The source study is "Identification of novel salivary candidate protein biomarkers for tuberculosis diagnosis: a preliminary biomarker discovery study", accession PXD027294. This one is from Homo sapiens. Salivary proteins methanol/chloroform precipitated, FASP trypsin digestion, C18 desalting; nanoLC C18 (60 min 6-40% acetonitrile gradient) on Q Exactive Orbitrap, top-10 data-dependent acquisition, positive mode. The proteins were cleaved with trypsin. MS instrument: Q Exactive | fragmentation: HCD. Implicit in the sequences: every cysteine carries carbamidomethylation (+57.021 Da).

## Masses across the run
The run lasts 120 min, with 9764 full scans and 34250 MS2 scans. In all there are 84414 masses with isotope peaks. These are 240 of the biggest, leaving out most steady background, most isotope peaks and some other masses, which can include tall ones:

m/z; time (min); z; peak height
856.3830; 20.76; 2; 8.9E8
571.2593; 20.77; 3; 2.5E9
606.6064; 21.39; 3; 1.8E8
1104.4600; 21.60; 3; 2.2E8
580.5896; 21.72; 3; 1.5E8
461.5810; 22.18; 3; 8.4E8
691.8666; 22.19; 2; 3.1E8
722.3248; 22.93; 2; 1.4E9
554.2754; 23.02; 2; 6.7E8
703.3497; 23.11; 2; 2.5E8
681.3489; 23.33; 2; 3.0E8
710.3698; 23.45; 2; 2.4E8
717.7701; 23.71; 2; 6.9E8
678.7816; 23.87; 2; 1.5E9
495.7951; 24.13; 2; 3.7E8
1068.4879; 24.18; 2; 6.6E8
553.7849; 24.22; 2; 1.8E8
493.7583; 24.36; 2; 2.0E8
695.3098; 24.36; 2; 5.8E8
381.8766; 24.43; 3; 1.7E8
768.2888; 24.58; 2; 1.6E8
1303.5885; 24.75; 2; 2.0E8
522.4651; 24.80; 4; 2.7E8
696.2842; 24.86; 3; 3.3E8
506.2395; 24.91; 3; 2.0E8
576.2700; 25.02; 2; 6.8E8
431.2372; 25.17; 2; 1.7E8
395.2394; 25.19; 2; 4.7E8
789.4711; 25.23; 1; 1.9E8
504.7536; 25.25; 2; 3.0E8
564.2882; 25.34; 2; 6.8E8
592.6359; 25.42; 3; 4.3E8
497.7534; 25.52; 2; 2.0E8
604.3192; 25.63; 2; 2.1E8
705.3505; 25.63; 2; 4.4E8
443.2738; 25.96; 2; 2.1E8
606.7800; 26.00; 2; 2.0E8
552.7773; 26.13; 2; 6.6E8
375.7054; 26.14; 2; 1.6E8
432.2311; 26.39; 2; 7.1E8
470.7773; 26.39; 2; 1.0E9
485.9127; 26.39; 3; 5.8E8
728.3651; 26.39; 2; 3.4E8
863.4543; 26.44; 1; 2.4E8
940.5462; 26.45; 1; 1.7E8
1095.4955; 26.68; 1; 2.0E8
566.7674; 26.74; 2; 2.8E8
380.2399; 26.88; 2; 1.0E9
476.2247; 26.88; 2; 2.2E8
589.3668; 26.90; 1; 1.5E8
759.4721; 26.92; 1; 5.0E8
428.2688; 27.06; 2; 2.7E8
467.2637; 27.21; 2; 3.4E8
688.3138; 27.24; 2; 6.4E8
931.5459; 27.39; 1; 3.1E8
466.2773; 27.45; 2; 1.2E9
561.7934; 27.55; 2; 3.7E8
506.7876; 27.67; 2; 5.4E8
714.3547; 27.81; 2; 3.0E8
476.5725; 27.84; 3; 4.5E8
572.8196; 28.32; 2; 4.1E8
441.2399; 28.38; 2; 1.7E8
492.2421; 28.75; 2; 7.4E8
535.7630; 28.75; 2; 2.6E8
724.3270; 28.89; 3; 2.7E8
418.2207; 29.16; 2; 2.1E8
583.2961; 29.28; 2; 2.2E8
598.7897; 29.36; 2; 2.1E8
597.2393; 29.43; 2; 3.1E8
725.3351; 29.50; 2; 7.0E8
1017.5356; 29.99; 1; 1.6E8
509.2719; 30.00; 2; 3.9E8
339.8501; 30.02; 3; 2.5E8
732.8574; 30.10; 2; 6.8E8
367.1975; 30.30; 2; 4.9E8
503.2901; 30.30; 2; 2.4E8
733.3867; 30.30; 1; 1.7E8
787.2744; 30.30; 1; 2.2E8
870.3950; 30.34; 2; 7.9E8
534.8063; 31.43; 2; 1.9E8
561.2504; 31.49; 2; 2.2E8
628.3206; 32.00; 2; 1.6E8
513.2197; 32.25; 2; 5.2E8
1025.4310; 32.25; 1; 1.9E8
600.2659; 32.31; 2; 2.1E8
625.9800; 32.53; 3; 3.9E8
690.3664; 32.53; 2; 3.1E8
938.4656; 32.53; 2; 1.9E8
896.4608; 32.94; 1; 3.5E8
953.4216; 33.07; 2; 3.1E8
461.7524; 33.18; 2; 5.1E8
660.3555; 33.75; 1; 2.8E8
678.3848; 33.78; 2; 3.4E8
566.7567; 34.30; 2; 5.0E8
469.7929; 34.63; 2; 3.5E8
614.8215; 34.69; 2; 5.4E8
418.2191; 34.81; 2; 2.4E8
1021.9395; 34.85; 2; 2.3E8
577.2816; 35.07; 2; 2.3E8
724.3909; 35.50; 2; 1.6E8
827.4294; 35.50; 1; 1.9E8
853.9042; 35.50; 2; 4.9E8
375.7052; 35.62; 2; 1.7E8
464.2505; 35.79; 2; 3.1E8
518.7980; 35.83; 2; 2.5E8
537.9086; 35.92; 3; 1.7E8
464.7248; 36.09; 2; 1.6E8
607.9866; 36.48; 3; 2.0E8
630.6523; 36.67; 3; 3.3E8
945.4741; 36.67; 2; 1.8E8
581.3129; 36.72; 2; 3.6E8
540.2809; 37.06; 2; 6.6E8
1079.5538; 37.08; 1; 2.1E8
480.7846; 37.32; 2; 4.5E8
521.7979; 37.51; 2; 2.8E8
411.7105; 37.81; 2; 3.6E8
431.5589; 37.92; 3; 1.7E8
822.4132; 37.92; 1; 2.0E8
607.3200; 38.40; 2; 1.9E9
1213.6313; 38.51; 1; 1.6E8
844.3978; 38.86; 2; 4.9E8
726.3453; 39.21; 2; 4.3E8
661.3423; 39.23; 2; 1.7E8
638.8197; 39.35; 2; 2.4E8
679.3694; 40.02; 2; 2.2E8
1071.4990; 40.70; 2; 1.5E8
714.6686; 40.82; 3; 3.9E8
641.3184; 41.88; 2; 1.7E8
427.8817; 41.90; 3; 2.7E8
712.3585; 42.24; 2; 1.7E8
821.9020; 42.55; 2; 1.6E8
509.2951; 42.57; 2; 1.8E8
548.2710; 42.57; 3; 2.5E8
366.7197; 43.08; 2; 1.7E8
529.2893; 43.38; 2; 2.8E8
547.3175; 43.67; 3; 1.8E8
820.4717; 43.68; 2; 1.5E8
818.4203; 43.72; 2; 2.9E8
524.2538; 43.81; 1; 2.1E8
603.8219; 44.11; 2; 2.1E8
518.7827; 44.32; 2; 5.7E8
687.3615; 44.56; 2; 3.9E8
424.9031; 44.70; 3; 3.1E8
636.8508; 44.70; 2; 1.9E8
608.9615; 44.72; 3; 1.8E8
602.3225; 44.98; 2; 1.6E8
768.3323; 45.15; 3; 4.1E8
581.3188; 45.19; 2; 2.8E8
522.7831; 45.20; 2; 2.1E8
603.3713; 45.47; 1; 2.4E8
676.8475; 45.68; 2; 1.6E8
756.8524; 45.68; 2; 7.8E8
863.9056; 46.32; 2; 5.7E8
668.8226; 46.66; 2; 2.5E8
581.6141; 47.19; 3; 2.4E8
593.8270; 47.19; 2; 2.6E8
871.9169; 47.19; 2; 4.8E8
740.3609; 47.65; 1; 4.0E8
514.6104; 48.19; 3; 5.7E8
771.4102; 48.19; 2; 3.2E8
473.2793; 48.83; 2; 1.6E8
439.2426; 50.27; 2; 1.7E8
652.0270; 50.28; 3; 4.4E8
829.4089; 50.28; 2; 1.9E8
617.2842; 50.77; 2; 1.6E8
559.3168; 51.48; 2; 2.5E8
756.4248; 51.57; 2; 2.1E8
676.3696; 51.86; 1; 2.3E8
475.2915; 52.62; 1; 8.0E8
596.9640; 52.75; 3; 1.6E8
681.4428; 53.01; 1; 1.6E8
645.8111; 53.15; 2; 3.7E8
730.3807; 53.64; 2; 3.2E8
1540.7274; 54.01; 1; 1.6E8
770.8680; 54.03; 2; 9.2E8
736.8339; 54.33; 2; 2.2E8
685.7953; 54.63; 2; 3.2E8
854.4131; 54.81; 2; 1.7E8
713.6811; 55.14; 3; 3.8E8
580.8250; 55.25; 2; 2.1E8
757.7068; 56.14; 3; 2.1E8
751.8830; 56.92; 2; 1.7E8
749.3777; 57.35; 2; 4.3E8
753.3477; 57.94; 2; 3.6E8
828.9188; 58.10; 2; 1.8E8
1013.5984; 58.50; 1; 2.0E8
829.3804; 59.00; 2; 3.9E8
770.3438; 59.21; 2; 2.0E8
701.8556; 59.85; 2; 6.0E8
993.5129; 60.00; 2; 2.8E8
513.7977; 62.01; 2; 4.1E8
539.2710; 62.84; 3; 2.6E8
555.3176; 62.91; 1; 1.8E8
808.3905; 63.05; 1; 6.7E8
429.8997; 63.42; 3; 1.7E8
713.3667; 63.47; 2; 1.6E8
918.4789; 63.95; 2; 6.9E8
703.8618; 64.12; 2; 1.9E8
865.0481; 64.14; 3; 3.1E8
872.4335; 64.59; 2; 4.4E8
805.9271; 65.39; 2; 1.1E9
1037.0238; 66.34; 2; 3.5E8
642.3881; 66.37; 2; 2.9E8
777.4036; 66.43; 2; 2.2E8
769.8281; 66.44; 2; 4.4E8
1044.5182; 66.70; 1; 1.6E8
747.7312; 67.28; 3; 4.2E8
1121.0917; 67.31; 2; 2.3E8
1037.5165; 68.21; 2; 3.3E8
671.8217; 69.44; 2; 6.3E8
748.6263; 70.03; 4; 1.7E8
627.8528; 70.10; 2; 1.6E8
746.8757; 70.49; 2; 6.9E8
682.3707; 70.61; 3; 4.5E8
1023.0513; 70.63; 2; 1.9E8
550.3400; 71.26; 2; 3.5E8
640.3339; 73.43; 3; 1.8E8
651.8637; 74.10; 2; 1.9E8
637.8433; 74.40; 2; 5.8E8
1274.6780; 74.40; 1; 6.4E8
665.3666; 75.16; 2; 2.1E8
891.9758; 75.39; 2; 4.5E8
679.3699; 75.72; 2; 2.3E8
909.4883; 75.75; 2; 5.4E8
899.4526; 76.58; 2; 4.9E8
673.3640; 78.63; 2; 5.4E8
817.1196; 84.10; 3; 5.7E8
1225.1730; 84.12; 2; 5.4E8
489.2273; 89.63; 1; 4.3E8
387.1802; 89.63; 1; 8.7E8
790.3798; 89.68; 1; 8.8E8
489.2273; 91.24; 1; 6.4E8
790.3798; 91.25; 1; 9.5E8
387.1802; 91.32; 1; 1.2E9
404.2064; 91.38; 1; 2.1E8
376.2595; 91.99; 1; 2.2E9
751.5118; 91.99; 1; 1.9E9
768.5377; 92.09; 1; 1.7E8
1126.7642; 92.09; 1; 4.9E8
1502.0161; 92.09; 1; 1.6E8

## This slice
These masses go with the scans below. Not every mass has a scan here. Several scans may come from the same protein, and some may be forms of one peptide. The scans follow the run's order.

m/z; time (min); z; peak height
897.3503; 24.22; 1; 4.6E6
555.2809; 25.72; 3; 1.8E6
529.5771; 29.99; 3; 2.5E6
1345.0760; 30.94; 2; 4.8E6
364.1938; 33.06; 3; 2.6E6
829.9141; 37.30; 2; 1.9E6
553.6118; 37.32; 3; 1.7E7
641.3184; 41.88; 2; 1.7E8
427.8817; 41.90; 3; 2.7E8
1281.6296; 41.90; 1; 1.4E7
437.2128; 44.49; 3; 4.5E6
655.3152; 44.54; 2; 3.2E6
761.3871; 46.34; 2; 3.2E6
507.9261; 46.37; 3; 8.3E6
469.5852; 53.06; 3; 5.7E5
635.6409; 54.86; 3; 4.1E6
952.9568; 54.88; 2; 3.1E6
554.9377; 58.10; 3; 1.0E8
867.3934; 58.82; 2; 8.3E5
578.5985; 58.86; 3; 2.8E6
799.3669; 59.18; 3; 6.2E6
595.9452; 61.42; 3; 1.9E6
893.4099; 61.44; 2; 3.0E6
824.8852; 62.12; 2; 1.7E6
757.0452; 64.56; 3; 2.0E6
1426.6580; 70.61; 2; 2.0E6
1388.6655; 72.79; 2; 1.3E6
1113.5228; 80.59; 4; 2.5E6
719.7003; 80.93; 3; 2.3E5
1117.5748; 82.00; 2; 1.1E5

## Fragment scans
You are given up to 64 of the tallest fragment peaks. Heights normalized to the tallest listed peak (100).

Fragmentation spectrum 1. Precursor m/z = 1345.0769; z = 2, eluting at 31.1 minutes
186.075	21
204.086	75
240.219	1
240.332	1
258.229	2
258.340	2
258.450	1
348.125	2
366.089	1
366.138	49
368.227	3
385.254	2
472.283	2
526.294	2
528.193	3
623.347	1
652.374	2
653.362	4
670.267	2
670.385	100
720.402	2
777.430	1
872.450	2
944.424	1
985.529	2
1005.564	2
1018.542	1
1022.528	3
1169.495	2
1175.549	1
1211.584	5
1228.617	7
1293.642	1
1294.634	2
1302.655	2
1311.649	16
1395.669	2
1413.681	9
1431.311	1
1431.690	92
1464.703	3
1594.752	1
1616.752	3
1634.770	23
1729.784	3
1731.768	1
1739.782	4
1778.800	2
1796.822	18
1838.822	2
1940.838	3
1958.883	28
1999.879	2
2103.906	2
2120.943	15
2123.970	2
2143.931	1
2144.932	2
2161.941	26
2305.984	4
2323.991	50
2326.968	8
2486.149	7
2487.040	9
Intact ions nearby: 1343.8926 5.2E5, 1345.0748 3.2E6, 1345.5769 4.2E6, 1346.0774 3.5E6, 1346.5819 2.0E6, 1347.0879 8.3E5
Fragment annotation: 385.25 [y3 +PLR] | 472.28 [y4 +S] | 670.39 [y6 +PT] | 872.45 [y8 +SD] | 985.53 [y9 +I] | 368.23 [y3-NH3] | 652.37 [y6-H2O] | 653.36 [y6-NH3] | 186.08 [HexNAc-H2O] | 204.09 [HexNAc] | 366.14 [HexHexNAc] | 528.19 [Hex2HexNAc] | 1228.62 [Y0] | 1431.69 [Y1] | 1634.77 [Y2] | 1796.82 [Y3] | 1958.88 [Y4] | 2120.94 [Y5]
Hits: {"EN[+1460.5288]ISDPTSPLR": 0.90}
Source protein: Immunoglobulin J chain (JCHAIN, P01591)

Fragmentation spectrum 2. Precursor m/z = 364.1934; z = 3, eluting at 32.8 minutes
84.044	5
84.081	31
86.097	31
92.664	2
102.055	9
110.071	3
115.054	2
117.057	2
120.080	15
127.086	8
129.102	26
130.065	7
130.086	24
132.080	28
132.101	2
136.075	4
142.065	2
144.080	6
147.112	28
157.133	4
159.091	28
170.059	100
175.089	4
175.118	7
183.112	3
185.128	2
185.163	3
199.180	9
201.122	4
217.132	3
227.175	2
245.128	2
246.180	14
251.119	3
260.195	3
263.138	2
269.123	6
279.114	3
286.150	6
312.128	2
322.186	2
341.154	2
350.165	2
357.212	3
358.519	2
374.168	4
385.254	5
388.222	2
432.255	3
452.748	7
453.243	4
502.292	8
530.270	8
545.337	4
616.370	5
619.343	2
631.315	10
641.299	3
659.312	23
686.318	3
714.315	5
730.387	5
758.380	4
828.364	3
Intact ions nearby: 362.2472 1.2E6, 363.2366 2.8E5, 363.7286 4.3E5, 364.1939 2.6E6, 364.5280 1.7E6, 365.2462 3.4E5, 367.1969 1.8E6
Fragment annotation: 147.11 [y1 +K] | 246.18 [y2 +V] | 619.34 [y5 +PFE] | 388.22 [y6 2+ +R] | 452.75 [y7 2+ +E] | 129.10 [y1-H2O] | 130.09 [y1-NH3] | 357.21 [y3-H2O] | 350.17 [b5-NH3 2+] | 828.36 [b6-NH3] | 358.52 [precursor-NH3 3+] | 374.17 [int(PFE)] | 530.27 [int(ERPF)] | 84.04 [imm(E-H2O)] | 84.08 [imm(K-NH3)] | 102.06 [imm(E)] | 120.08 [imm(F)] | 159.09 [imm(W)]
Hits: {"WERPFEVK": 0.99}
Source protein: Alpha-1-antitrypsin (SERPINA1, P01009)

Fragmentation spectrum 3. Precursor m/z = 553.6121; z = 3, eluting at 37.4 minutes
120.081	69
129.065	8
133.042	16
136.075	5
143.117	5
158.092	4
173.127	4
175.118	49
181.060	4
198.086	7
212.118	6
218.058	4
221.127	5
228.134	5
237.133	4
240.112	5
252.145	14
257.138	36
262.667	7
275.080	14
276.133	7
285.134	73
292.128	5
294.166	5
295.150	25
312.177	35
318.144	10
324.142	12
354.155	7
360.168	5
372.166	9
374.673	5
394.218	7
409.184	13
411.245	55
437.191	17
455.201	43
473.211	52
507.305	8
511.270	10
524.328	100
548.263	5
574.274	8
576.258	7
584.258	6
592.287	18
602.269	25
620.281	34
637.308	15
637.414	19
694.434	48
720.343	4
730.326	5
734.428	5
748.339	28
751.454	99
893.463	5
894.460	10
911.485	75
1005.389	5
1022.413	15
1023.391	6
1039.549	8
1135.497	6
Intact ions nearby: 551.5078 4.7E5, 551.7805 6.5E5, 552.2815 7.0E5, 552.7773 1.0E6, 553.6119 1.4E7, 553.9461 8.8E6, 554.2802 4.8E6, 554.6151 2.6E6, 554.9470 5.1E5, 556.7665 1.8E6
Fragment annotation: 175.12 [y1 +R] | 312.18 [y2 +H] | 411.25 [y3 +V] | 524.33 [y4 +L] | 262.67 [y4 2+] | 637.41 [y5 +I] | 694.43 [y6 +G] | 751.45 [y7 +G] | 911.49 [y8 +C] | 1039.55 [y9 +Q] | 285.13 [b2 +HF] | 372.17 [b3 +S] | 473.21 [b4 +T] | 620.28 [b5 +F] | 748.34 [b6 +Q] | 374.67 [b6 2+] | 1022.41 [b9 +CGG] | 1135.50 [b10 +I] | 158.09 [y1-NH3] | 294.17 [y2-H2O] | 295.15 [y2-NH3] | 394.22 [y3-NH3] | 507.31 [y4-NH3] | 734.43 [y7-NH3] | 894.46 [y8-NH3] | 354.16 [b3-H2O] | 455.20 [b4-H2O] | 602.27 [b5-H2O] | 730.33 [b6-H2O] | 1005.39 [b9-NH3] | 257.14 [a2] | 592.29 [a5] | 720.34 [a6] | 218.06 [int(CG)] | 228.13 [int(GGI)] | 237.13 [int(VH)] | 275.08 [int(CGG)] | 276.13 [int(FQ)] | 120.08 [imm(F)] | 133.04 [imm(C(cam))]
Hits: {"HFSTFQCGGILVHR": 0.99}
Source protein: Kallikrein-1 (KLK1, P06870)

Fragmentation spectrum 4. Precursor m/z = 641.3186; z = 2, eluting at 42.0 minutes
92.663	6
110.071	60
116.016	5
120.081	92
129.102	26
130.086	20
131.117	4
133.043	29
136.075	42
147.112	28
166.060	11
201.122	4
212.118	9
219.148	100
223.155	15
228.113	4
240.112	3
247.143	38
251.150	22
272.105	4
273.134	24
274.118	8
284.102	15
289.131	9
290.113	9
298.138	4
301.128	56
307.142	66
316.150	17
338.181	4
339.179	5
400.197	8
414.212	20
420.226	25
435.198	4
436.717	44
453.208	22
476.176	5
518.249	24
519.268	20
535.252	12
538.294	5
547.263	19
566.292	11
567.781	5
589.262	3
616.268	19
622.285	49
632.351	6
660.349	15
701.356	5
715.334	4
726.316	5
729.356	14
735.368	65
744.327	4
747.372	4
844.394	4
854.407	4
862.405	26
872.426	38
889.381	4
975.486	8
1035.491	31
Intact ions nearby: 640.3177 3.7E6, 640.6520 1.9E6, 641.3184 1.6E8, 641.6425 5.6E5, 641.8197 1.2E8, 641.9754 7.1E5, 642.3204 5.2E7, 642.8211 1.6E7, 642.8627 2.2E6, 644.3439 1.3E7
Fragment annotation: 147.11 [y1 +K] | 307.14 [y2 +C] | 420.23 [y3 +L] | 535.25 [y4 +D] | 622.29 [y5 +S] | 735.37 [y6 +L] | 872.43 [y7 +H] | 436.72 [y7 2+] | 1035.49 [y8 +Y] | 518.25 [y8 2+] | 567.78 [y9 2+ +V] | 247.14 [b2 +FV] | 547.26 [b4 +YH] | 660.35 [b5 +L] | 747.37 [b6 +S] | 862.41 [b7 +D] | 975.49 [b8 +L] | 129.10 [y1-H2O] | 130.09 [y1-NH3] | 289.13 [y2-H2O] | 290.11 [y2-NH3] | 854.41 [y7-H2O] | 844.39 [b7-H2O] | 219.15 [a2] | 519.27 [a4] | 632.35 [a5] | 201.12 [int(LS)] | 223.16 [int(HL-CO)] | 251.15 [int(HL)] | 273.13 [int(YH-CO)] | 274.12 [int(LC)] | 298.14 [int(LSD-H2O)] | 301.13 [int(YH)] | 316.15 [int(LSD)] | 338.18 [int(HLS)] | 400.20 [int(VYH)] | 414.21 [int(YHL)] | 453.21 [int(HLSD)] | 476.18 [int(SDLC)] | 110.07 [imm(H)] | 120.08 [imm(F)] | 133.04 [imm(C(cam))] | 136.08 [imm(Y)]
Hits: {"FVYHLSDLCK": 0.99}
Source protein: Immunoglobulin J chain (JCHAIN, P01591)

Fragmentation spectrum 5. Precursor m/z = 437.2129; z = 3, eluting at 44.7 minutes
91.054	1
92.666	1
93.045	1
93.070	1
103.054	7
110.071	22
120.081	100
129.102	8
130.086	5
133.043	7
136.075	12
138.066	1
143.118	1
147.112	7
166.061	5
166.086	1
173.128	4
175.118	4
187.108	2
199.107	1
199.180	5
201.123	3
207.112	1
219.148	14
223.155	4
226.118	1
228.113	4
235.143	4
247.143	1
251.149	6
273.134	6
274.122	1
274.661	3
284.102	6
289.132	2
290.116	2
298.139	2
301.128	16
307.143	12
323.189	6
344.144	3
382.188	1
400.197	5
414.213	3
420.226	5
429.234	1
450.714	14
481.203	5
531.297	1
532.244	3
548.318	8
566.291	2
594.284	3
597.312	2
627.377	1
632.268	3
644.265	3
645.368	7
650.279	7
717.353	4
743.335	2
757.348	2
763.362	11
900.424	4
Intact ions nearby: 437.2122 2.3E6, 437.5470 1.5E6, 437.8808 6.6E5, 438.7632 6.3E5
Against scan 4, the neutral mass is about 27.99 Da heavier. Recurring here: scan 4's b2, y1, y2 and y3. Moved by the same mass, divided by the ion's charge: that scan's y5 to 650.28, y6 to 763.36, y7 to 900.42, y7 2+ to 450.71, y8 2+ to 532.24.
Fragment annotation: 147.11 [y1 +K] | 307.14 [y2 +C] | 420.23 [y3 +L] | 650.28 [y5 +S[+27.9949]D] | 763.36 [y6 +L] | 382.19 [y6 2+] | 900.42 [y7 +H] | 450.71 [y7 2+] | 532.24 [y8 2+ +Y] | 247.14 [b2 +FV] | 129.10 [y1-H2O] | 130.09 [y1-NH3] | 289.13 [y2-H2O] | 290.12 [y2-NH3] | 632.27 [y5-H2O] | 219.15 [a2] | 223.16 [int(HL-CO)] | 251.15 [int(HL)] | 273.13 [int(YH-CO)] | 274.12 [int(LC)] | 301.13 [int(YH)] | 344.14 [int(LS[+27.9949]D)] | 400.20 [int(VYH)] | 414.21 [int(YHL)] | 481.20 [int(HLS[+27.9949]D)] | 110.07 [imm(H)] | 120.08 [imm(F)] | 133.04 [imm(C(cam))] | 136.08 [imm(Y)]
Hits: {"FVYHLS[+27.9949]DLCK": 0.90}
Source protein: Immunoglobulin J chain (JCHAIN, P01591)

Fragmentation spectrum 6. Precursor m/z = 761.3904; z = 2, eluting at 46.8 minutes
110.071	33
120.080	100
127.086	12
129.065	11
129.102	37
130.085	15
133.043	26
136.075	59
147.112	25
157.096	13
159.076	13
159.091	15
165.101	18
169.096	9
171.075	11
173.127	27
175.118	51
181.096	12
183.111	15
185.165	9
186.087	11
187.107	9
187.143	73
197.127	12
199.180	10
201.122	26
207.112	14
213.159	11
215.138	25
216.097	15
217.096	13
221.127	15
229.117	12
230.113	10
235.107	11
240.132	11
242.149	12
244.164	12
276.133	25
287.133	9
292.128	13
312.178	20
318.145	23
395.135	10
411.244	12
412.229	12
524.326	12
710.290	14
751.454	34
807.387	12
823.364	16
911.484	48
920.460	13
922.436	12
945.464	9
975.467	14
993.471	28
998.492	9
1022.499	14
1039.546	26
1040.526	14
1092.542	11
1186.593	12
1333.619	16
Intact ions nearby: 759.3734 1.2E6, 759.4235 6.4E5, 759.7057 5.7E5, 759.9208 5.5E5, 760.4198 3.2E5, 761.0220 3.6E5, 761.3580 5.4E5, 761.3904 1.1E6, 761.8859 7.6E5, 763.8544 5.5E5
Against scan 3, this peptide measures about 137.05 Da lighter. Recurring here: that scan's y1, y2, y3, y4, y7, y8 and y9.
Fragment annotation: 175.12 [y1 +R] | 312.18 [y2 +H] | 411.24 [y3 +V] | 524.33 [y4 +L] | 751.45 [y7 +GGI] | 911.48 [y8 +C] | 1039.55 [y9 +Q] | 235.11 [b2 +FS] | 217.10 [b2-H2O] | 318.15 [b3-H2O] | 207.11 [a2] | 110.07 [imm(H)] | 120.08 [imm(F)] | 133.04 [imm(C(cam))]
Hits: {"FSTFQCGGILVHR": 0.90}
Source protein: Kallikrein-1 (KLK1, P06870)

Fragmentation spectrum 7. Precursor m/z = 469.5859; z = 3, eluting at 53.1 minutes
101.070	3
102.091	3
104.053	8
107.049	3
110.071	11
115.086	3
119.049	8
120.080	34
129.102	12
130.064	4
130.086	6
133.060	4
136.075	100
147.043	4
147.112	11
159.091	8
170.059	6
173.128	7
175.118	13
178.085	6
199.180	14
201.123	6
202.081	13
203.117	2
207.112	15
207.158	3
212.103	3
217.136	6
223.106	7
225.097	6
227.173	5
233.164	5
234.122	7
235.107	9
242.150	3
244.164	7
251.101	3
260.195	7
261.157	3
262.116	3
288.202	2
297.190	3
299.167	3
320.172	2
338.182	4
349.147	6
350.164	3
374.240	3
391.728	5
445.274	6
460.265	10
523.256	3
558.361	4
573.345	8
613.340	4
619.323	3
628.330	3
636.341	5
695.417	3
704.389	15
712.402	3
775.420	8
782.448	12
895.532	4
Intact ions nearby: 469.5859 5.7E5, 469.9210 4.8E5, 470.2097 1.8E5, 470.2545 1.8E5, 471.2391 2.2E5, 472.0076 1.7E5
Fragment annotation: 147.11 [y1 +K] | 260.20 [y2 +I] | 374.24 [y3 +N] | 445.27 [y4 +A] | 558.36 [y5 +L] | 695.42 [y6 +H] | 782.45 [y7 +S] | 391.73 [y7 2+] | 895.53 [y8 +I] | 251.10 [b2 +YS] | 129.10 [y1-H2O] | 130.09 [y1-NH3] | 613.34 [y11-H2O 2+] | 223.11 [a2] | 173.13 [int(IS-CO)] | 201.12 [int(IS)] | 202.08 [int(SN)] | 225.10 [int(SH)] | 233.16 [int(FI-CO)] | 234.12 [int(NF-CO)] | 261.16 [int(FI)] | 262.12 [int(NF)] | 320.17 [int(ISH-H2O)] | 338.18 [int(ISH)] | 349.15 [int(SNF)] | 110.07 [imm(H)] | 120.08 [imm(F)] | 136.08 [imm(Y)]
Hits: {"YSNFISHLANIK": 0.99}
Source protein: Carbonic anhydrase 6 (CA6, P23280)

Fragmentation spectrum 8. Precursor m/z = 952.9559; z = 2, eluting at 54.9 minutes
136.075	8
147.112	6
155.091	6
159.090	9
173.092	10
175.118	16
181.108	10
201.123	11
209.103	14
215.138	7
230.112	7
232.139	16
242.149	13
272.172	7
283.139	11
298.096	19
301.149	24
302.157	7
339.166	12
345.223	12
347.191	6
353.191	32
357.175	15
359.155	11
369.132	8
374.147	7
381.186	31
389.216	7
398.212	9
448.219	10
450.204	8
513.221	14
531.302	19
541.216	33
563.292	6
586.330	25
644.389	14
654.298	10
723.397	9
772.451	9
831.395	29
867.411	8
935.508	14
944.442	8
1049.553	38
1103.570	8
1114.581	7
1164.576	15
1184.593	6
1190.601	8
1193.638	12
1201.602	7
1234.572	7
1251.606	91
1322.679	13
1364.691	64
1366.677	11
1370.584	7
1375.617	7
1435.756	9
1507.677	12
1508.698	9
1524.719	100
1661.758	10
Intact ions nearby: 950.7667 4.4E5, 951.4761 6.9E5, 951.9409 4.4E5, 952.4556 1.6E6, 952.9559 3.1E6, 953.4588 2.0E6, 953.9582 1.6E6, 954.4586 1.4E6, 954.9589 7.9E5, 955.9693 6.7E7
Fragment annotation: 175.12 [y1 +R] | 232.14 [y2 +G] | 345.22 [y3 +L] | 531.30 [y4 +W] | 644.39 [y5 +L] | 772.45 [y6 +Q] | 935.51 [y7 +Y] | 1049.55 [y8 +N] | 1164.58 [y9 +D] | 1251.61 [y10 +S] | 1364.69 [y11 +I] | 1524.72 [y12 +C] | 831.40 [y13 2+ +H] | 173.09 [b2 +TA] | 381.19 [b4 +AH] | 541.22 [b5 +C] | 654.30 [b6 +I] | 1234.57 [y10-NH3] | 353.19 [a4] | 513.22 [a5] | 944.44 [precursor-NH3 2+] | 181.11 [int(AH-CO)] | 201.12 [int(IS)] | 209.10 [int(AH)] | 242.15 [int(QL)] | 298.10 [int(HC)] | 369.13 [int(AHC)] | 136.08 [imm(Y)] | 159.09 [imm(W)]
Hits: {"TAAHCISDNYQLWLGR": 0.99}
Source protein: Kallikrein-1 (KLK1, P06870)

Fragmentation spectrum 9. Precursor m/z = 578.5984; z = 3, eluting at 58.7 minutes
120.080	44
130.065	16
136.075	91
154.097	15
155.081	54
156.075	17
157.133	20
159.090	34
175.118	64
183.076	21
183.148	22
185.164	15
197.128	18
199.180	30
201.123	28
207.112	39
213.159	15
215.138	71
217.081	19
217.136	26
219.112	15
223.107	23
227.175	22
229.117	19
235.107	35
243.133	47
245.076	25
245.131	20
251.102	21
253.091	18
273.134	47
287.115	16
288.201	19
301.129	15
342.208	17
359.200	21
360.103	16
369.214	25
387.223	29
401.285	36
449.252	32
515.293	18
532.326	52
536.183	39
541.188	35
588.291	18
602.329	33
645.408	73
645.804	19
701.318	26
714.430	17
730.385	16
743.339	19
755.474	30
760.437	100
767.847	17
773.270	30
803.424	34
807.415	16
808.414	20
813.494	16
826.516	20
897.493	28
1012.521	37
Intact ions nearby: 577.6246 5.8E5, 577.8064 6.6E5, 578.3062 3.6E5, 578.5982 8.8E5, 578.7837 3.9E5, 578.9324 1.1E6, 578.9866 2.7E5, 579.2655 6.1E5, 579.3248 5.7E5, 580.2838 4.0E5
Fragment annotation: 175.12 [y1 +R] | 288.20 [y2 +L] | 401.29 [y3 +L] | 532.33 [y4 +M] | 645.41 [y5 +L] | 760.44 [y6 +D] | 897.49 [y7 +H] | 449.25 [y7 2+] | 1012.52 [y8 +S[+27.9949]] | 588.29 [y9 2+ +Y] | 645.80 [y10 2+ +D] | 767.85 [y12 2+ +DE] | 515.29 [y4-NH3] | 701.32 [y11-H2O 2+] | 183.08 [b2-NH3] | 541.19 [b5-H2O] | 536.18 [b9-H2O 2+] | 360.10 [int(DED)] | 136.08 [imm(Y)]
Hits: {"QADEDYS[+27.9949]HDLMLLR": 0.90}
Source protein: Kallikrein-1 (KLK1, P06870)

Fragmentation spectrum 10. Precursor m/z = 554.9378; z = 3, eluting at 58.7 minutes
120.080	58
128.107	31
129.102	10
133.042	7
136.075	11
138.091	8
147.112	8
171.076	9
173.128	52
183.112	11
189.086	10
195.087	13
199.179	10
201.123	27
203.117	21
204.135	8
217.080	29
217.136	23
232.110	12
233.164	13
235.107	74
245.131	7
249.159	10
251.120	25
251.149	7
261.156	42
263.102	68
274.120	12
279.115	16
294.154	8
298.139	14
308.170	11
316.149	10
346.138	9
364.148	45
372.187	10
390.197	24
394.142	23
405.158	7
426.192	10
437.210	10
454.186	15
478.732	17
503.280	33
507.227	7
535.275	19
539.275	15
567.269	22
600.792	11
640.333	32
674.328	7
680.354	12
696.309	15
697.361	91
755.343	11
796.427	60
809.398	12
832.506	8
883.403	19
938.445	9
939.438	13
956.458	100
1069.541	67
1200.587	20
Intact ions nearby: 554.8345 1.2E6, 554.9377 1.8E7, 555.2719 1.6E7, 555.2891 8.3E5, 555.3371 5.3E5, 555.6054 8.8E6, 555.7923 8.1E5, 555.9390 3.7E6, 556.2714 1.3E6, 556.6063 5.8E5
Fragment annotation: 147.11 [y1 +K] | 204.14 [y2 +G] | 261.16 [y3 +G] | 390.20 [y4 +E] | 503.28 [y5 +L] | 640.33 [y6 +H] | 697.36 [y7 +G] | 796.43 [y8 +V] | 956.46 [y9 +C] | 478.73 [y9 2+] | 1069.54 [y10 +L] | 535.28 [y10 2+] | 1200.59 [y11 +M] | 600.79 [y11 2+] | 674.33 [y12 2+ +F] | 201.12 [b2 +VT] | 316.15 [b3 +D] | 129.10 [y1-H2O] | 372.19 [y4-H2O] | 938.45 [y9-H2O] | 939.44 [y9-NH3] | 183.11 [b2-H2O] | 298.14 [b3-H2O] | 173.13 [a2] | 189.09 [int(TD-CO)] | 195.09 [int(GH)] | 217.08 [int(TD)] | 217.14 [int(ML-CO)] | 235.11 [int(DF-CO)] | 245.13 [int(ML)] | 251.12 [int(FM-CO)] | 251.15 [int(HL)] | 263.10 [int(DF)] | 274.12 [int(LC)] | 279.12 [int(FM)] | 294.15 [int(VGH)] | 308.17 [int(GHL)] | 346.14 [int(TDF-H2O)] | 364.15 [int(TDF)] | 394.14 [int(DFM)] | 405.16 [int(MLC)] | 437.21 [int(GHLE)] | 454.19 [int(CVGH)] | 507.23 [int(DFML)] | 120.08 [imm(F)] | 133.04 [imm(C(cam))]
Hits: {"VTDFMLCVGHLEGGK": 0.99}
Source protein: Kallikrein-1 (KLK1, P06870)

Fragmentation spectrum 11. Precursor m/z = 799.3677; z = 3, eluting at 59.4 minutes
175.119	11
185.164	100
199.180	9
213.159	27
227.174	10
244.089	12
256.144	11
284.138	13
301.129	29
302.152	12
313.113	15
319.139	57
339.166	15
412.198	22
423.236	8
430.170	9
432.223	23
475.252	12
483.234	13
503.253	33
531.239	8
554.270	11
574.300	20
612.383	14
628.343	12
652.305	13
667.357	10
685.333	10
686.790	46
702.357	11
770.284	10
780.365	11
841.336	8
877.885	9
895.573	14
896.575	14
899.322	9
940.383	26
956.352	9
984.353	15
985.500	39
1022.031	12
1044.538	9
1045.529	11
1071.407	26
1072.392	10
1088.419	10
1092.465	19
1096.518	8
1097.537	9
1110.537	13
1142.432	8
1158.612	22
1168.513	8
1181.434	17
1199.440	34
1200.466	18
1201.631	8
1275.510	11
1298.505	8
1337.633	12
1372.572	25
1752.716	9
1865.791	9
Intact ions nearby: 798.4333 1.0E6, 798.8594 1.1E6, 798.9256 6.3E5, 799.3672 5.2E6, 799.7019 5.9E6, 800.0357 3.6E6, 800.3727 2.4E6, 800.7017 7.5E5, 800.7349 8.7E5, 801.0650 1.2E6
Fragment annotation: 319.14 [y2 +YH] | 432.22 [y3 +L] | 574.30 [y5 +AA] | 702.36 [y6 +Q] | 1337.63 [y11] | 877.89 [y14 2+ +CEQ] | 1092.47 [y18 2+] | 213.16 [b2 +IV] | 301.13 [y2-H2O] | 685.33 [y6-NH3] | 1096.52 [y9-NH3] | 1865.79 [y15-H2O] | 185.16 [a2] | 412.20 [int(QPW)] | 430.17 [int(GGWE)] | 483.23 [int(PWQA)] | 554.27 [int(PWQAA)] | 667.36 [int(PWQAAL)]
Hits: {"IVGGWECEQHSQPWQAALYH": 0.90}
Source protein: Kallikrein-1 (KLK1, P06870)

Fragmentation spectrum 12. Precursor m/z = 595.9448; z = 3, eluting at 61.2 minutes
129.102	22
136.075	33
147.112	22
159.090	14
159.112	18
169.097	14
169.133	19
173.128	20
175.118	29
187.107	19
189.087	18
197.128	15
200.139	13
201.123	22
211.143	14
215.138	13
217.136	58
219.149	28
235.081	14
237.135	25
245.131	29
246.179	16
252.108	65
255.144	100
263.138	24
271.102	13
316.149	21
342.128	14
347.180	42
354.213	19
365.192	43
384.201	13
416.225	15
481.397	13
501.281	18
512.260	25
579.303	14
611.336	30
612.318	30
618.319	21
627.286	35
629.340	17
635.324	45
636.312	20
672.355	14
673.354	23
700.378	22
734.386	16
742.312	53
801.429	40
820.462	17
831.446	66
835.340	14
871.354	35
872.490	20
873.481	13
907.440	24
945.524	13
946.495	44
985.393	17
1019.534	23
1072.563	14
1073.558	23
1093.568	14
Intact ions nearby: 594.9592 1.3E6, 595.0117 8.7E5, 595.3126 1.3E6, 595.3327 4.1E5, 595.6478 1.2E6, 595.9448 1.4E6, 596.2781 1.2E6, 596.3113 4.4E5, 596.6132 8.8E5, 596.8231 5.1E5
Fragment annotation: 255.14 [y2 +HV] | 354.21 [y3 +V] | 501.28 [y4 +F] | 629.34 [y5 +Q] | 700.38 [y6 +A] | 801.43 [y7 +T] | 252.11 [b2 +HN] | 365.19 [b3 +L] | 512.26 [b4 +F] | 627.29 [b5 +D] | 742.31 [b6 +D] | 871.35 [b7 +E] | 985.39 [b8 +N] | 237.14 [y2-H2O] | 612.32 [y5-NH3] | 235.08 [b2-NH3] | 347.18 [b3-H2O] | 384.20 [int(FVH)]
Hits: {"HNLFDDENTAQFVHV": 0.99}
Source protein: Kallikrein-1 (KLK1, P06870)

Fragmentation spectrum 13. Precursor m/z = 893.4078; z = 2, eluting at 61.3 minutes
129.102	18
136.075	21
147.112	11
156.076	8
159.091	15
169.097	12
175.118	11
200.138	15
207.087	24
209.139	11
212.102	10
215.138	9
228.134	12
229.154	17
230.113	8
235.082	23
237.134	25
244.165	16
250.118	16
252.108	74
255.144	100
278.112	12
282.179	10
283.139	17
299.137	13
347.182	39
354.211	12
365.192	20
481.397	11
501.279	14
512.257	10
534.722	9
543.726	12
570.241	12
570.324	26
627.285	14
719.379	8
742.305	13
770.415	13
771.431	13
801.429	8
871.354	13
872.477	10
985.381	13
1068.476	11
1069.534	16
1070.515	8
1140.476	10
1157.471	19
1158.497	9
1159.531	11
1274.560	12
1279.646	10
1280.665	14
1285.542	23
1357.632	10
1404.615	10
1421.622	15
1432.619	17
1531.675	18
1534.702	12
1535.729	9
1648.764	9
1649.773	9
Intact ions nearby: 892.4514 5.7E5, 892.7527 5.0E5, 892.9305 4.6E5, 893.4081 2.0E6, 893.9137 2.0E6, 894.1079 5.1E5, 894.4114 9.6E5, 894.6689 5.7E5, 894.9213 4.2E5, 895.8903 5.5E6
The same neutral mass as scan 12, in a different charge state and at about the same time. Recurring here: scan 12's b5, b6, b7, b8, y2, y3, y4 and y7.
Fragment annotation: 255.14 [y2 +HV] | 354.21 [y3 +V] | 501.28 [y4 +F] | 801.43 [y7 +TAQ] | 1159.53 [y10 +DEN] | 1274.56 [y11 +D] | 1421.62 [y12 +F] | 1534.70 [y13 +L] | 1648.76 [y14 +N] | 252.11 [b2 +HN] | 365.19 [b3 +L] | 512.26 [b4 +F] | 627.29 [b5 +D] | 742.31 [b6 +D] | 871.35 [b7 +E] | 985.38 [b8 +N] | 543.73 [b9 2+ +T] | 1157.47 [b10 +A] | 1285.54 [b11 +Q] | 1432.62 [b12 +F] | 1531.68 [b13 +V] | 237.13 [y2-H2O] | 1404.62 [y12-NH3] | 235.08 [b2-NH3] | 347.18 [b3-H2O] | 534.72 [b9-H2O 2+] | 570.24 [b10-H2O 2+] | 200.14 [int(NL-CO)] | 228.13 [int(NL)] | 1649.77 [y14 isotope]
Hits: {"HNLFDDENTAQFVHV": 0.90}
Source protein: Kallikrein-1 (KLK1, P06870)

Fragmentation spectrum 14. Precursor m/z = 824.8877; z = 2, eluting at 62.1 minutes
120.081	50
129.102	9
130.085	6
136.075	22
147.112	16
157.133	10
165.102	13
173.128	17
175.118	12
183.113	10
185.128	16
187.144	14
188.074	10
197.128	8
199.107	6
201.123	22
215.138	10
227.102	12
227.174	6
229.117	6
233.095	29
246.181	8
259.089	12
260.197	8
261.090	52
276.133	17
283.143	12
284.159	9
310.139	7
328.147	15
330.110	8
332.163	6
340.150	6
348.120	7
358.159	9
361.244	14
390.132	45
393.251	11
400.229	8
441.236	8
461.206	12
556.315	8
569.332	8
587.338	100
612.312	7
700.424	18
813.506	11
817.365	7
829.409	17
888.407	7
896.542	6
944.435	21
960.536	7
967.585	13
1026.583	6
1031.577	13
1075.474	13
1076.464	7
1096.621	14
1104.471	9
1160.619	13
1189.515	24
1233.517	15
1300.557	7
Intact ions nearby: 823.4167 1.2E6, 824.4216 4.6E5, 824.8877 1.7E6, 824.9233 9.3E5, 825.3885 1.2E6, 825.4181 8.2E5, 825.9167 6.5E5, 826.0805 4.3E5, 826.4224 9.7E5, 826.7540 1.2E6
Fragment annotation: 147.11 [y1 +K] | 246.18 [y2 +V] | 393.25 [y3 +F] | 556.32 [y4 +Y] | 829.41 [y7 +GSE] | 944.44 [y8 +N[+0.9840]] | 1075.47 [y9 +M] | 1189.52 [y10 +N] | 185.13 [b2 +LA] | 129.10 [y1-H2O] | 130.09 [y1-NH3] | 1300.56 [y11-NH3] | 157.13 [a2] | 120.08 [imm(F)] | 136.08 [imm(Y)]
Hits: {"LAFQNMN[+0.9840]GSEYFVK": 0.99}
Source protein: Mesothelin (MSLN, Q13421)

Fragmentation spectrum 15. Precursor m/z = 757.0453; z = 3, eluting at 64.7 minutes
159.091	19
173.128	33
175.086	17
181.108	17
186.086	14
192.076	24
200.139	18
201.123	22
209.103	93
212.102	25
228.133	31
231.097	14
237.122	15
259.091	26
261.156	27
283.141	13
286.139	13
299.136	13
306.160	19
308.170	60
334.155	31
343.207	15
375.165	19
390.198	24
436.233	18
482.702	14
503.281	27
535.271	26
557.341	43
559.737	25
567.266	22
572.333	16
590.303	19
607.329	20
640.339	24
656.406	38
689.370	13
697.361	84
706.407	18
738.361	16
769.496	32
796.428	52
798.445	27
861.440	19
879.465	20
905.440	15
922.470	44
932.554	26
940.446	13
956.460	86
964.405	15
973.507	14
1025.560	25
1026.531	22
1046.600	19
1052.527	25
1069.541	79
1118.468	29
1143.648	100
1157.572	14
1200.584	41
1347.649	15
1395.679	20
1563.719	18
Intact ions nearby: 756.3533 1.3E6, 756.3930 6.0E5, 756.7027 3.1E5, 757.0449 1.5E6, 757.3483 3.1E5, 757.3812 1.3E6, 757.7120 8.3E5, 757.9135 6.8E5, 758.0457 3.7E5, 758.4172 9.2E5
Relative to scan 10, this peptide measures about 606.32 Da heavier. Shared peaks include that scan's y3, y4, y5, y6, y7, y8 and y9. Moved by the same mass: that scan's b3 to 922.47 (b8 here).
Fragment annotation: 261.16 [y3 +GGK] | 390.20 [y4 +E] | 503.28 [y5 +L] | 640.34 [y6 +H] | 697.36 [y7 +G] | 796.43 [y8 +V] | 956.46 [y9 +C] | 1347.65 [y12 +FML] | 1563.72 [y14 +TD] | 209.10 [b2 +AH] | 308.17 [b3 +V] | 436.23 [b4 +Q] | 607.33 [b5 +K[+43.0058]] | 706.41 [b6 +V] | 922.47 [b8 +TD] | 1069.54 [b9 +F] | 535.27 [b9 2+] | 1200.58 [b10 +M] | 590.30 [b5-NH3] | 689.37 [b6-NH3] | 905.44 [b8-NH3] | 1052.53 [b9-NH3] | 181.11 [a2] | 173.13 [int(VT-CO)] | 200.14 [int(VQ-CO)] | 201.12 [int(VT)] | 228.13 [int(VQ)]
Hits: {"AHVQK[+43.0058]VTDFMLCVGHLEGGK": 0.90}
Source protein: Kallikrein-1 (KLK1, P06870)

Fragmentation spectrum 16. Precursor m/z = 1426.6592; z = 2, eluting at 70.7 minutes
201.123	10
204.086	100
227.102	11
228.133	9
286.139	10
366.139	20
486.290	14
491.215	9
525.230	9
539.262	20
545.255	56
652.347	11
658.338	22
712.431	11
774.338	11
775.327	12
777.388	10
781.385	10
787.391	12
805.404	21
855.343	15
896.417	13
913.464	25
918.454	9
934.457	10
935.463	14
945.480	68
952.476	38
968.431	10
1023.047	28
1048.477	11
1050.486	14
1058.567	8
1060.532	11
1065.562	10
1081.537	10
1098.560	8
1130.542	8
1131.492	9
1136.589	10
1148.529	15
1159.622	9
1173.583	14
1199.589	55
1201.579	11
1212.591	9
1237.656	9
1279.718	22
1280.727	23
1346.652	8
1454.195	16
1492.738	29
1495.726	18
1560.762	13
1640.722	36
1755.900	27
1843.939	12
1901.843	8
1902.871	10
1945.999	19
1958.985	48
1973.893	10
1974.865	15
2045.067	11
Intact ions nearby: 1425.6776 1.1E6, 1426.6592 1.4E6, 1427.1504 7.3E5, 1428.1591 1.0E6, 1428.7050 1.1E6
Fragment annotation: 545.26 [y5] | 658.34 [y6 +L] | 805.40 [y7 +F] | 952.48 [y8 +F] | 1065.56 [y9 +I] | 1136.59 [y10 +A] | 1237.66 [y11 +T] | 1098.56 [b10] | 935.46 [y8-NH3] | 787.39 [b8-NH3] | 934.46 [b9-NH3] | 1081.54 [b10-NH3] | 204.09 [HexNAc] | 366.14 [HexHexNAc] | 1755.90 [Y0] | 1958.99 [Y1]
Hits: {"YLGN[+1095.3966]ATAIFFLPDEGK selected as M+1": 0.90}
Source protein: Alpha-1-antitrypsin (SERPINA1, P01009)

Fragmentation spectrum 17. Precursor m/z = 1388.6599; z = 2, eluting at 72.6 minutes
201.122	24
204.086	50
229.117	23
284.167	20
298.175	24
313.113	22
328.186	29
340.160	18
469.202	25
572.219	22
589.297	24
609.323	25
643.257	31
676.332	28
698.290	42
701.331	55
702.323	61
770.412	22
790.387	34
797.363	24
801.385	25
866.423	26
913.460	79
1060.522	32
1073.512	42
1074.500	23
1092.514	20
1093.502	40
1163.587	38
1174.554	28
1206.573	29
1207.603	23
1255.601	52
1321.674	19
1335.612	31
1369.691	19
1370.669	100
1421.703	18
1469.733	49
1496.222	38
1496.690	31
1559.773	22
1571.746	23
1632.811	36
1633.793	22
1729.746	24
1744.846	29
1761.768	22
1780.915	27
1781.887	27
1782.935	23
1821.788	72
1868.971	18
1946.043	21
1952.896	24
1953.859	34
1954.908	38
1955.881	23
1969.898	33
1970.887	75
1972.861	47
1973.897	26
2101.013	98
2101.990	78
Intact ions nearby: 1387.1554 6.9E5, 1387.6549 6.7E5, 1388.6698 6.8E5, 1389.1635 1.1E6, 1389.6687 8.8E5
Fragment annotation: 284.17 [y2 +HK] | 1255.60 [y10] | 1469.73 [y12 +TL] | 1632.81 [y13 +Y] | 2101.01 [y17] | 328.19 [b3 +VVE] | 676.33 [b6 +SNF] | 1744.85 [y14-NH3]
Hits: {"VVESNFPNQEYTLGSEFQFYLHK": 0.90}
Source protein: Carbonic anhydrase 6 (CA6, P23280)

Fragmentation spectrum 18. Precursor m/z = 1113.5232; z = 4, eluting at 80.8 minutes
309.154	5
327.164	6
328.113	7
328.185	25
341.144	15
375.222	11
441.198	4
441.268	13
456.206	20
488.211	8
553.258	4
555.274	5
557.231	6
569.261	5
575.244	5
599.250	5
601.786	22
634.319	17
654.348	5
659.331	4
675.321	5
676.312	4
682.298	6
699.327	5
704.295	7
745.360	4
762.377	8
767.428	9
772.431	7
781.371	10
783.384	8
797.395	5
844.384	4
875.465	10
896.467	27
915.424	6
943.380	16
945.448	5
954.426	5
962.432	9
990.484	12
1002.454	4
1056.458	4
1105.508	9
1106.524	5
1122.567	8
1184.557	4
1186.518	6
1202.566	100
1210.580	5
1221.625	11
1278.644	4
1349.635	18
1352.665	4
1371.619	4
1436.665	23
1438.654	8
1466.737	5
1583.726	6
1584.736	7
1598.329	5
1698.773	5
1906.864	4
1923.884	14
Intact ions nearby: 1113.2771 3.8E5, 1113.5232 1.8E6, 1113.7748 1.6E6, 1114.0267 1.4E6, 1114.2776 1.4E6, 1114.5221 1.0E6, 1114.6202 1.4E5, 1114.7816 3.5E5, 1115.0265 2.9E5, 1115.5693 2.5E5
Fragment annotation: 375.22 [y3 +DLK] | 634.32 [y5 +CV] | 762.38 [y6 +Q] | 875.47 [y7 +L] | 990.48 [y8 +D] | 1105.51 [y9 +D] | 553.26 [y9 2+] | 1202.57 [y10 +P] | 601.79 [y10 2+] | 1349.64 [y11 +F] | 675.32 [y11 2+] | 1436.67 [y12 +S] | 1583.73 [y13 +F] | 1923.88 [y16 +PEN] | 962.43 [y16 2+] | 328.19 [b3 +VVE] | 441.27 [b4 +L] | 309.15 [y5-NH3 2+] | 1184.56 [y10-H2O] | 328.11 [int(PDD)] | 341.14 [int(PEN)] | 441.20 [int(PDDL)] | 488.21 [int(PENF)] | 575.24 [int(PENFS)] | 1584.74 [y13 isotope]
Hits: {"VVELPTEEPEVGSTCLASGWGSIEPENFSFPDDLQCVDLK": 0.90}
Source protein: Kallikrein-1 (KLK1, P06870)

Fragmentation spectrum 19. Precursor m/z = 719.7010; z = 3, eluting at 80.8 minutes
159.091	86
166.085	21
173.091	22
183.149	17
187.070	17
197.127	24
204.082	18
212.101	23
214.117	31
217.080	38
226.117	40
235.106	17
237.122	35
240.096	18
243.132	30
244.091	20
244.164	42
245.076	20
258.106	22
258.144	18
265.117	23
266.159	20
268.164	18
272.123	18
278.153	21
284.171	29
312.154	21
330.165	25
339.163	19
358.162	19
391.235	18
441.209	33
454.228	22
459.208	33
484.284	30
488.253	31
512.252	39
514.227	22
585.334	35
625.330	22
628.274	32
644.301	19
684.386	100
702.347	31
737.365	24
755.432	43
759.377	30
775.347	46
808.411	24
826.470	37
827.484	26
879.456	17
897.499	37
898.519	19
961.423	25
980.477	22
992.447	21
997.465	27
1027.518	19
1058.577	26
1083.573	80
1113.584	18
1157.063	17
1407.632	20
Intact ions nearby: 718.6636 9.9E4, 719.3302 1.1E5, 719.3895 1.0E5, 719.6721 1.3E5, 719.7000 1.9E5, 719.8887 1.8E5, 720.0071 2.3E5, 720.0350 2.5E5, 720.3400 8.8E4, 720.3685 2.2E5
Fragment annotation: 284.17 [y2 +HK] | 484.28 [y4 +SL] | 585.33 [y5 +T] | 684.39 [y6 +V] | 755.43 [y7 +A] | 826.47 [y8 +A] | 897.50 [y9 +A] | 1083.57 [y11 +GE] | 514.23 [b5] | 628.27 [b6 +N] | 775.35 [b7 +F] | 961.42 [b8 +W] | 266.16 [y2-H2O] | 997.47 [b19-NH3 2+] | 214.12 [int(AAA)] | 240.10 [int(GEA-H2O)] | 258.11 [int(GEA)] | 272.12 [int(EAA)] | 644.30 [int(PDAVNF)] | 159.09 [imm(W)]
Hits: {"MPDAVNFWLGEAAAVTSLHK": 0.99}
Source protein: Bifunctional peptidase and (3S)-lysyl hydroxylase JMJD7 (JMJD7, P0C870) (or a close relative)
Likely co-fragmented peptide: TDLEMQIESLNEELAYMK, 3+, precursor 719.67. Ions: 217.08 [b2] | 278.15 [y2] | 330.17 [b3] | 459.21 [b4] | 512.25 [y4] | 625.33 [y5]

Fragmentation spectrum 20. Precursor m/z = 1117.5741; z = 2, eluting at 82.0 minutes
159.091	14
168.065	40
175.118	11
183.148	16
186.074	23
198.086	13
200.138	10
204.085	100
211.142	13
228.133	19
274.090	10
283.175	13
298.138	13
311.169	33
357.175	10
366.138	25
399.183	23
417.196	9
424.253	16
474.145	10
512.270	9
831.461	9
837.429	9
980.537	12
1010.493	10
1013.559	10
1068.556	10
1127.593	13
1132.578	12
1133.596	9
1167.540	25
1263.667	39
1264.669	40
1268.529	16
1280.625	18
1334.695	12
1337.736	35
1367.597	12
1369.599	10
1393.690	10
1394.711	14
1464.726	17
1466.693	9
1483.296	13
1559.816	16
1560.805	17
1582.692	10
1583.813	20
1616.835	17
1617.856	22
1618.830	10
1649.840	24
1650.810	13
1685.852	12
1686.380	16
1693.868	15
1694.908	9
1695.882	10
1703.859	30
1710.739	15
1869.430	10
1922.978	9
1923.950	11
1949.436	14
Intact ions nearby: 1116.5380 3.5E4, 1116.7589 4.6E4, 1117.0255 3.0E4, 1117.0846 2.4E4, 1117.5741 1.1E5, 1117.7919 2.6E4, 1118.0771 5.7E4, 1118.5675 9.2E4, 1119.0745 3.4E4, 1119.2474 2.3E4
Fragment annotation: 175.12 [y1 +R] | 837.43 [y6] | 1167.54 [y9 +SQD] | 1280.63 [y10 +L] | 1393.69 [y11 +L] | 1464.73 [y12 +A] | 1649.84 [y14 +GQ] | 1922.98 [y16 +SW] | 1010.49 [y17 2+ +P] | 1264.67 [b12-H2O] | 159.09 [imm(W)]
Hits: {"TLPSWGQALLSQDFELLCR": 0.90}
Source protein: Melanotransferrin (MELTF, P08582)
Likely co-fragmented peptide: DTVTISGPQAPVFEFVEQLR, 2+, precursor 1117.08. Ions: 417.20 [b4] | 1263.67 [y10] | 1334.70 [y11] | 1559.82 [y13] | 1616.84 [y14] | 1703.86 [y15]

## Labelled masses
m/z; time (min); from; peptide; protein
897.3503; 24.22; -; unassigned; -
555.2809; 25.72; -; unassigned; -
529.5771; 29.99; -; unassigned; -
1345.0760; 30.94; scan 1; EN[+1460.5288]ISDPTSPLR; JCHAIN
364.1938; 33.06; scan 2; WERPFEVK; SERPINA1
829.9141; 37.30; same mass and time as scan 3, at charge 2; HFSTFQCGGILVHR; KLK1
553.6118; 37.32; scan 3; HFSTFQCGGILVHR; KLK1
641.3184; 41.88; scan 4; FVYHLSDLCK; JCHAIN
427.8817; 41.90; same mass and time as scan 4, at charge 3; FVYHLSDLCK; JCHAIN
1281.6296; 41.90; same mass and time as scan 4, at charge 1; FVYHLSDLCK; JCHAIN
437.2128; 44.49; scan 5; FVYHLS[+27.9949]DLCK; JCHAIN
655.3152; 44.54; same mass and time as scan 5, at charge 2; FVYHLS[+27.9949]DLCK; JCHAIN
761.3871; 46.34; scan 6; FSTFQCGGILVHR; KLK1
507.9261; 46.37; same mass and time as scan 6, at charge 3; FSTFQCGGILVHR; KLK1
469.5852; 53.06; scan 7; YSNFISHLANIK; CA6
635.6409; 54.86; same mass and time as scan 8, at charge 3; TAAHCISDNYQLWLGR; KLK1
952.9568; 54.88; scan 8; TAAHCISDNYQLWLGR; KLK1
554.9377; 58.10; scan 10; VTDFMLCVGHLEGGK; KLK1
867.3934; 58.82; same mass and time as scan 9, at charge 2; QADEDYS[+27.9949]HDLMLLR; KLK1
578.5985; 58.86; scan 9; QADEDYS[+27.9949]HDLMLLR; KLK1
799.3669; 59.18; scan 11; IVGGWECEQHSQPWQAALYH; KLK1
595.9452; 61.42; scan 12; HNLFDDENTAQFVHV; KLK1
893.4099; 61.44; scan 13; HNLFDDENTAQFVHV; KLK1
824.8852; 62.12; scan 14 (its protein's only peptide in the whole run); LAFQNMN[+0.9840]GSEYFVK; MSLN (rests on one peptide)
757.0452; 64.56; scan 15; AHVQK[+43.0058]VTDFMLCVGHLEGGK; KLK1
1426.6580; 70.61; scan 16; YLGN[+1095.3966]ATAIFFLPDEGK selected as M+1; SERPINA1
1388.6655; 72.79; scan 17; VVESNFPNQEYTLGSEFQFYLHK; CA6
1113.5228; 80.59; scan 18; VVELPTEEPEVGSTCLASGWGSIEPENFSFPDDLQCVDLK; KLK1
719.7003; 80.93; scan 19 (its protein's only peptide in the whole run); MPDAVNFWLGEAAAVTSLHK; JMJD7 (or a close relative) (rests on one peptide)
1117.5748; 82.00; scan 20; TLPSWGQALLSQDFELLCR; MELTF

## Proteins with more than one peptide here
- Scans 1, 4 and 5: 2 peptides of Immunoglobulin J chain (JCHAIN, P01591). These scans cover residues 70-80 and 83-92 of its 159 residues.
- Scans 2 and 16: 2 peptides of Alpha-1-antitrypsin (SERPINA1, P01009). These scans cover residues 218-225 and 268-283 of its 418 residues.
- Scans 3, 6, 8, 9, 10, 11, 12, 13, 15 and 18: 9 peptides of Kallikrein-1 (KLK1, P06870). These scans cover residues 25-57, 62-92, 112-125, 139-178 and 188-207 of its 262 residues.
- Scans 7 and 17: 2 peptides of Carbonic anhydrase 6 (CA6, P23280). These scans cover residues 177-188 and 273-295 of its 308 residues.